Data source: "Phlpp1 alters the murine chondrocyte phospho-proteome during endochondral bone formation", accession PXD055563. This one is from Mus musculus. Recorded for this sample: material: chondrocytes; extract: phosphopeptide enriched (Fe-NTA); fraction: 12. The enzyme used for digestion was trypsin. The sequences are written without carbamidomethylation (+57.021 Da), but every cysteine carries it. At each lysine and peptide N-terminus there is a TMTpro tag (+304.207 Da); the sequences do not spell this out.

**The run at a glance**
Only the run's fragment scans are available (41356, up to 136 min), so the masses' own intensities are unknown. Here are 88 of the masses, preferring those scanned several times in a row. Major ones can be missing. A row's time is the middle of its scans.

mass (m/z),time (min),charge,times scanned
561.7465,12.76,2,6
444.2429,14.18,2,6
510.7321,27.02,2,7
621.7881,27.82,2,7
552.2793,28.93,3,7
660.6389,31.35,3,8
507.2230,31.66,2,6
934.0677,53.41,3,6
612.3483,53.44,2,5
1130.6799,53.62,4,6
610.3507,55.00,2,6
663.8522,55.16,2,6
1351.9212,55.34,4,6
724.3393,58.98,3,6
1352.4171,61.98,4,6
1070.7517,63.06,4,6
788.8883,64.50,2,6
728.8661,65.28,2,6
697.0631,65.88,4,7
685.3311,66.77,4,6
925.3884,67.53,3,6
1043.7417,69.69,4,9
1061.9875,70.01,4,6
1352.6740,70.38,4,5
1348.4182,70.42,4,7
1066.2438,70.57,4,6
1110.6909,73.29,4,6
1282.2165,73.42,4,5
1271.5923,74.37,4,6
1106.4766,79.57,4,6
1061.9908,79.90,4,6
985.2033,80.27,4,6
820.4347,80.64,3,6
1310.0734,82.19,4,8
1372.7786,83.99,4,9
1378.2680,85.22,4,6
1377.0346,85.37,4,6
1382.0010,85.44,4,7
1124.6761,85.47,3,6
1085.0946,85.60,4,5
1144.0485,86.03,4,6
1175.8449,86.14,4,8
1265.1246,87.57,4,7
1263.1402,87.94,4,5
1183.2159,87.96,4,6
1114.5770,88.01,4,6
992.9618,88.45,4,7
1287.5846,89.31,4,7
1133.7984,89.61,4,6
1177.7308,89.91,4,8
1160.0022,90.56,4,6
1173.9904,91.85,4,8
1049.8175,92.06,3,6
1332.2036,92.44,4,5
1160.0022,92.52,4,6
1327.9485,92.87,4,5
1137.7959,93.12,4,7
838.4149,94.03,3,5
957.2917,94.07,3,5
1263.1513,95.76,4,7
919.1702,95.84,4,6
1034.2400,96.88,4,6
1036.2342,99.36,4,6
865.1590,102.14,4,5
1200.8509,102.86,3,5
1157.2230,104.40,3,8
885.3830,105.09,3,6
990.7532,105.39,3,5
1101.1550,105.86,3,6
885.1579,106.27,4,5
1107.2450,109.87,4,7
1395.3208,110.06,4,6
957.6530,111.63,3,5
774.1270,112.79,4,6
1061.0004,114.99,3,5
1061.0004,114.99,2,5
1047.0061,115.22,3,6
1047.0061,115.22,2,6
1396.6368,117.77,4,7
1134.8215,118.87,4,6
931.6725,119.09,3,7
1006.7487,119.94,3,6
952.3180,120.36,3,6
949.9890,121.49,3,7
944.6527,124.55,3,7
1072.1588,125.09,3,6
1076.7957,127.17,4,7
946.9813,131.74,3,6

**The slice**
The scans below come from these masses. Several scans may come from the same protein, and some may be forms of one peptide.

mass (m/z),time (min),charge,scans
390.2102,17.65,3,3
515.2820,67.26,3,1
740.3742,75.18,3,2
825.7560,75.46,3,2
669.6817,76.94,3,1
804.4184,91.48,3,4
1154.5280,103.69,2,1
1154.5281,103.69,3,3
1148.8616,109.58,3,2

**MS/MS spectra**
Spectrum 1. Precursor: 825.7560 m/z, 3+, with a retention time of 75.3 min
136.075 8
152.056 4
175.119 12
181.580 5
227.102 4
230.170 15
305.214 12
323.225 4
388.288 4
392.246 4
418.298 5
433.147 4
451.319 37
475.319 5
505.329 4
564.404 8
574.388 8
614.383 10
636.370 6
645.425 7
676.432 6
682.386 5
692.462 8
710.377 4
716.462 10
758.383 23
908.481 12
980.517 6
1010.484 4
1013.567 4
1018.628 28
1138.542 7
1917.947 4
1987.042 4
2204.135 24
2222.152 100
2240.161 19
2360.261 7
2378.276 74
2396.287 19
Peak assignments:
y(1) 451.319
b(1) 418.298
b(3) 758.383
b(5) 1013.567
immonium Y 136.075
whole tag 305.214
Best candidate: LY[+79.9663]PRVQAMQPAFAS[+79.9663]K
Est. probability: 0.30
Protein: E3 ubiquitin-protein ligase UBR5 (Ubr5, Q80TP3), if the peptide is right

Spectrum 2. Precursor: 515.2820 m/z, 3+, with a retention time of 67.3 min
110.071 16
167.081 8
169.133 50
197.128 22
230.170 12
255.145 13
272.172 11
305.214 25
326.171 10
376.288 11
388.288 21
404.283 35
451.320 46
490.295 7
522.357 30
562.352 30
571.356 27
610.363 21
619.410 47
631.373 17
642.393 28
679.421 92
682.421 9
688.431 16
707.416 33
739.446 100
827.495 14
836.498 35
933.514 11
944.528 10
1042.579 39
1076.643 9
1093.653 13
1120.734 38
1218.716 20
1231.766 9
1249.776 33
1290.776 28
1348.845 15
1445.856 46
Peak assignments:
y(2) 272.172
y(5) 571.356
y(6) 642.393
y(7) 739.446
y(8) 836.498
b(1) 404.283
y(2)-17 255.145
y(10)-98 1042.579
b(3)-98 610.363
b(4)-98 707.416
a(1) 376.288
immonium H 110.071
whole tag 305.214
Best candidate: VHS[+79.9663]PPASLVPR
Est. probability: 0.99
Protein: Mini-chromosome maintenance complex-binding protein (Mcmbp, Q8R3C0)

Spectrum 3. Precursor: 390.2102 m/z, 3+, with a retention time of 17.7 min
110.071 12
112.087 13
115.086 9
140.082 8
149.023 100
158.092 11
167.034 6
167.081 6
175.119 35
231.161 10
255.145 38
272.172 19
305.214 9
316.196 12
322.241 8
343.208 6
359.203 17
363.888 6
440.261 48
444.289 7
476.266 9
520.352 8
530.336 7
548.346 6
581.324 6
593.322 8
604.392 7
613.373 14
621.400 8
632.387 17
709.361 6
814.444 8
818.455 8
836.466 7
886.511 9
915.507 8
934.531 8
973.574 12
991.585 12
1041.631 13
Peak assignments:
y(1) 175.119
y(2) 272.172
y(3) 343.208
y(4) 440.261
b(1)^2 231.161
b(2) 548.346
y(1)-17 158.092
y(2)-17 255.145
b(2)-18 530.336
b(3)-98^2 316.196
a(2) 520.352
immonium R-17 112.087
whole tag 305.214
Best candidate: RST[+79.9663]PAPR
Est. probability: 0.95
Protein: E3 ubiquitin-protein ligase UBR5 (Ubr5, Q80TP3)

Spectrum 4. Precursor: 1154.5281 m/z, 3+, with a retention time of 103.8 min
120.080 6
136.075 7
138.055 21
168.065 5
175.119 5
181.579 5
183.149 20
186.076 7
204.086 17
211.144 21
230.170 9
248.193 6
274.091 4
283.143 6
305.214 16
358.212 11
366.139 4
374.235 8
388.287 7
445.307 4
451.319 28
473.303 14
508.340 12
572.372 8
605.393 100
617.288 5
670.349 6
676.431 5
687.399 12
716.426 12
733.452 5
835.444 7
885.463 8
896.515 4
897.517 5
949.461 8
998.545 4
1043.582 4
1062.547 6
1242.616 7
Peak assignments:
y(1) 451.319
y(2) 508.340
y(3) 605.393
y(4) 733.452
y(5) 896.515
y(6) 1043.582
b(3) 670.349
y(4)-17 716.426
b(2)-98 473.303
b(3)-98 572.372
b(4)-98 687.399
b(6)-98 949.461
b(7)-98 1062.547
internal-PL-28 183.149
internal-PL 211.144
internal-PLF 358.212
immonium F 120.080
immonium Y 136.075
whole tag 305.214
y(5) isotope 897.517
Best candidate: S[+79.9663]VVDM[+15.9949]DLEDTDDGDDNAPLFYQPGK picked at isotope +1
Est. probability: 0.90
Protein: E3 ubiquitin-protein ligase UBR5 (Ubr5, Q80TP3)

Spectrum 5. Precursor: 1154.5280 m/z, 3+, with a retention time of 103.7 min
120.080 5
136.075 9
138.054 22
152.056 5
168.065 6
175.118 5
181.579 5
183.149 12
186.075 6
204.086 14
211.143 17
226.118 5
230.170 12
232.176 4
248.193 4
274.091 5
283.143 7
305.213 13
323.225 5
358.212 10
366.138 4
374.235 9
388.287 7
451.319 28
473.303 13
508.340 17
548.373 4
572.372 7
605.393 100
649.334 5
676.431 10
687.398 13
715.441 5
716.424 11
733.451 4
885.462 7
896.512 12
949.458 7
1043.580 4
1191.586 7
Peak assignments:
y(1) 451.319
y(2) 508.340
y(3) 605.393
y(4) 733.451
y(5) 896.512
y(6) 1043.580
y(4)-18 715.441
y(4)-17 716.424
b(2)-98 473.303
b(3)-98 572.372
b(4)-98 687.398
b(6)-98 949.458
b(8)-98 1191.586
internal-PL-28 183.149
internal-PL 211.143
internal-QP 226.118
internal-PLF 358.212
internal-PLFYQ 649.334
immonium F 120.080
immonium Y 136.075
whole tag 305.213
Best candidate: S[+79.9663]VVDM[+15.9949]DLEDTDDGDDNAPLFYQPGK picked at isotope +1
Est. probability: 0.90
Protein: E3 ubiquitin-protein ligase UBR5 (Ubr5, Q80TP3)

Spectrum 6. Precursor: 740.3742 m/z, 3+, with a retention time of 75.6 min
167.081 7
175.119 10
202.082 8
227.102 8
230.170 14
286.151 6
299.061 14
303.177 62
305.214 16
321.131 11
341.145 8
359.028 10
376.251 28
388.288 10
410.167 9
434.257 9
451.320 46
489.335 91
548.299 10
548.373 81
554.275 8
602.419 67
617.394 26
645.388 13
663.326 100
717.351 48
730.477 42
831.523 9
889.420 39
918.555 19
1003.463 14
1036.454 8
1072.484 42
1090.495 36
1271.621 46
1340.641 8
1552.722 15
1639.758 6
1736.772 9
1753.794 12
Peak assignments:
y(1) 451.320
y(2) 548.373
b(1) 434.257
b(2) 548.299
b(3) 663.326
b(5) 889.420
b(6) 1003.463
b(7) 1090.495
y(3)-98 617.394
y(4)-98 730.477
y(5)-98 831.523
y(6)-98 918.555
b(7)-18 1072.484
internal-NS 202.082
internal-PE 227.102
internal-PEN 341.145
whole tag 305.214
Best candidate: ENDPENSLSTLS[+79.9663]PK
Est. probability: 0.99
Protein: Little elongation complex subunit 1 (Ice1, E9Q286)

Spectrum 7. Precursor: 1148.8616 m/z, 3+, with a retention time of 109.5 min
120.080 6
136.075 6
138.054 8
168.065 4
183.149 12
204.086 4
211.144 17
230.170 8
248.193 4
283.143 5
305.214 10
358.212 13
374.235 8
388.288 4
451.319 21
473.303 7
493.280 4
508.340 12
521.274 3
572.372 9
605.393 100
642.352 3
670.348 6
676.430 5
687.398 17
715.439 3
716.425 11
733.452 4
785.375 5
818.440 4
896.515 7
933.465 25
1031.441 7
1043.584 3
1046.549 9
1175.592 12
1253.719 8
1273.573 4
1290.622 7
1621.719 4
Peak assignments:
y(1) 451.319
y(2) 508.340
y(3) 605.393
y(4) 733.452
y(5) 896.515
y(6) 1043.584
y(8) 1253.719
b(3) 670.348
b(4) 785.375
b(6) 1031.441
b(8) 1273.573
y(4)-18 715.439
y(4)-17 716.425
b(2)-98 473.303
b(3)-98 572.372
b(4)-98 687.398
b(5)-98 818.440
b(6)-98 933.465
b(7)-98 1046.549
b(8)-98 1175.592
b(9)-98 1290.622
b(12)-98 1621.719
a(3) 642.352
internal-PL-28 183.149
internal-PL 211.144
internal-PLF 358.212
internal-PLFY 521.274
immonium F 120.080
immonium Y 136.075
whole tag 305.214
Best candidate: S[+79.9663]VVDMDLEDTDDGDDNAPLFYQPGK
Est. probability: 0.99
Protein: E3 ubiquitin-protein ligase UBR5 (Ubr5, Q80TP3)

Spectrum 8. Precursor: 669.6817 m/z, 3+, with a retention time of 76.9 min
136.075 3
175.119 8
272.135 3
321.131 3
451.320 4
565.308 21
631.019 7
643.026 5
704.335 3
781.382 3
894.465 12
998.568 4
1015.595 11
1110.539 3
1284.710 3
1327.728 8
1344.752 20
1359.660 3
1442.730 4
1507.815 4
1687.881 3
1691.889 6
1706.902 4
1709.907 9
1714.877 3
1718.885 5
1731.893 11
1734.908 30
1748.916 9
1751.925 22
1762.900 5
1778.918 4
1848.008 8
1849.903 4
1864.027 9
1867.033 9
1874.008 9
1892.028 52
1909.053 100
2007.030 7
Peak assignments:
y(1) 175.119
y(4) 565.308
y(6) 781.382
y(7) 894.465
y(9) 1110.539
b(9) 1442.730
b(11) 1718.885
y(2)-17 272.135
b(6)-98 1015.595
b(9)-98 1344.752
b(10)-98 1507.815
prec 2007.030
immonium Y 136.075
Best candidate: RLS[+79.9663]RTDLTDYLNR
Est. probability: 0.90
Alternative assignments: RLSRT[+79.9663]DLTDYLNR - 0.10
The fragments leave the site open.
Protein: Cytochrome b-c1 complex subunit 1, mitochondrial (Uqcrc1, Q9CZ13)

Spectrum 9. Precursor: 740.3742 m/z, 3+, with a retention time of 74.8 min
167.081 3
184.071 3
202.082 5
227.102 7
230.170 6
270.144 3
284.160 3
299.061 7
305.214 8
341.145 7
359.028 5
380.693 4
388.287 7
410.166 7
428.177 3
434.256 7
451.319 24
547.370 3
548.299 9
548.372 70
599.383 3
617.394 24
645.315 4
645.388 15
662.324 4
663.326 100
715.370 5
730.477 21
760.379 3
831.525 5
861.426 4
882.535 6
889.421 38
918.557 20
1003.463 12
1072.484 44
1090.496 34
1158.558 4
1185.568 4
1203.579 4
The same precursor as scan 6. The peaks in common include scan 6's b(1), b(2), b(3), b(5), b(6), b(7), y(1) and y(2).
Peak assignments:
y(1) 451.319
y(2) 548.372
y(3) 715.370
b(1) 434.256
b(2) 548.299
b(3) 663.326
b(4) 760.379
b(5) 889.421
b(6) 1003.463
b(7) 1090.496
b(8) 1203.579
y(3)-98 617.394
y(4)-98 730.477
y(5)-98 831.525
y(6)-98 918.557
b(3)-18 645.315
b(7)-18 1072.484
b(8)-18 1185.568
a(5) 861.426
internal-NS-18 184.071
internal-NS 202.082
internal-PE 227.102
internal-PEN 341.145
internal-PENS 428.177
whole tag 305.214
Best candidate: ENDPENSLSTLS[+79.9663]PK
Est. probability: 0.99
Protein: Little elongation complex subunit 1 (Ice1, E9Q286)

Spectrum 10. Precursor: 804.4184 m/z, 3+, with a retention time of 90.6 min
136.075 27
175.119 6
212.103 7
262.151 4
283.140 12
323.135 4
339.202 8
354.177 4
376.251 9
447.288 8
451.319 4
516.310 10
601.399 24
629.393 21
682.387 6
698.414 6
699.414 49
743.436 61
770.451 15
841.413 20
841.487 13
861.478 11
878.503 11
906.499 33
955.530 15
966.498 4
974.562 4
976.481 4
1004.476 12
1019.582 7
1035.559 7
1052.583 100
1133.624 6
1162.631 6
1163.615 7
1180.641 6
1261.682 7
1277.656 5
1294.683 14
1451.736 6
Peak assignments:
y(1) 175.119
y(2) 262.151
y(6) 699.414
y(7) 770.451
y(8) 841.487
y(9) 955.530
y(10) 1052.583
y(11) 1180.641
y(12) 1294.683
b(1) 376.251
b(2) 447.288
b(5) 841.413
b(6) 1004.476
y(6)-17 682.387
y(10)-17 1035.559
y(11)-18 1162.631
y(11)-17 1163.615
y(12)-17 1277.656
b(3)-98 516.310
b(4)-98 629.393
b(5)-98 743.436
b(6)-98 906.499
b(7)-98 1019.582
b(8)-98 1133.624
b(9)-98 1261.682
a(6) 976.481
internal-PN 212.103
internal-PNA 283.140
internal-PLQ 339.202
internal-PNAA 354.177
immonium Y 136.075
Best candidate: AAS[+79.9663]LNYLNQPNAAPLQVSR
Est. probability: 0.99
Protein: Kinesin light chain 4 (Klc4, Q9DBS5)

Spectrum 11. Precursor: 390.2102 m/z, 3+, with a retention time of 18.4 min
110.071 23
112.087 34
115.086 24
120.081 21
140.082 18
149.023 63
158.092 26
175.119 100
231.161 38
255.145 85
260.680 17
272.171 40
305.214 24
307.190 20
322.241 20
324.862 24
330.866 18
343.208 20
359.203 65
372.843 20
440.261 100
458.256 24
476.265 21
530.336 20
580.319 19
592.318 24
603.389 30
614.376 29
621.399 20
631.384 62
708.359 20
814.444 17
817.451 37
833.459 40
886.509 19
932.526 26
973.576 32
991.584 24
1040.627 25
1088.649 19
Same precursor as scan 3. Shared peaks include that scan's b(1)^2, y(1), y(2), y(3) and y(4).
Peak assignments:
y(1) 175.119
y(2) 272.171
y(3) 343.208
y(4) 440.261
b(1)^2 231.161
y(1)-17 158.092
y(2)-17 255.145
b(2)-18 530.336
b(3)-98 631.384
immonium R-17 112.087
whole tag 305.214
Best candidate: RST[+79.9663]PAPR
Est. probability: 0.65
Alternative assignments: RS[+79.9663]TPAPR - 0.35
The fragments leave the site open.
Protein: E3 ubiquitin-protein ligase UBR5 (Ubr5, Q80TP3)

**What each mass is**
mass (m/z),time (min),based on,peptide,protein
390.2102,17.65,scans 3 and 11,RST[+79.9663]PAPR,Ubr5
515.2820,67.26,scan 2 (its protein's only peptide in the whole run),VHS[+79.9663]PPASLVPR,Mcmbp (rests on one peptide)
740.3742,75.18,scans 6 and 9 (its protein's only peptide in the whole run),ENDPENSLSTLS[+79.9663]PK,Ice1 (rests on one peptide)
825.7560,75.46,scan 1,LY[+79.9663]PRVQAMQPAFAS[+79.9663]K (only a guess),"Ubr5, if the peptide is right"
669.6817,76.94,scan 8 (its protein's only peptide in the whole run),RLS[+79.9663]RTDLTDYLNR (site uncertain),Uqcrc1 (rests on one peptide)
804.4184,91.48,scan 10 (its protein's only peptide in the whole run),AAS[+79.9663]LNYLNQPNAAPLQVSR,Klc4 (rests on one peptide)
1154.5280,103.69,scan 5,S[+79.9663]VVDM[+15.9949]DLEDTDDGDDNAPLFYQPGK picked at isotope +1,Ubr5
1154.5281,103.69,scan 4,S[+79.9663]VVDM[+15.9949]DLEDTDDGDDNAPLFYQPGK picked at isotope +1,Ubr5
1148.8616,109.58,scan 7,S[+79.9663]VVDMDLEDTDDGDDNAPLFYQPGK,Ubr5

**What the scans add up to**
- Scans 3, 4, 5, 7 and 11: 2 peptides of E3 ubiquitin-protein ligase UBR5 (Ubr5, Q80TP3). These scans cover residues 629-635 and 2479-2503 of its 2792 residues. Scan 1 may belong here too.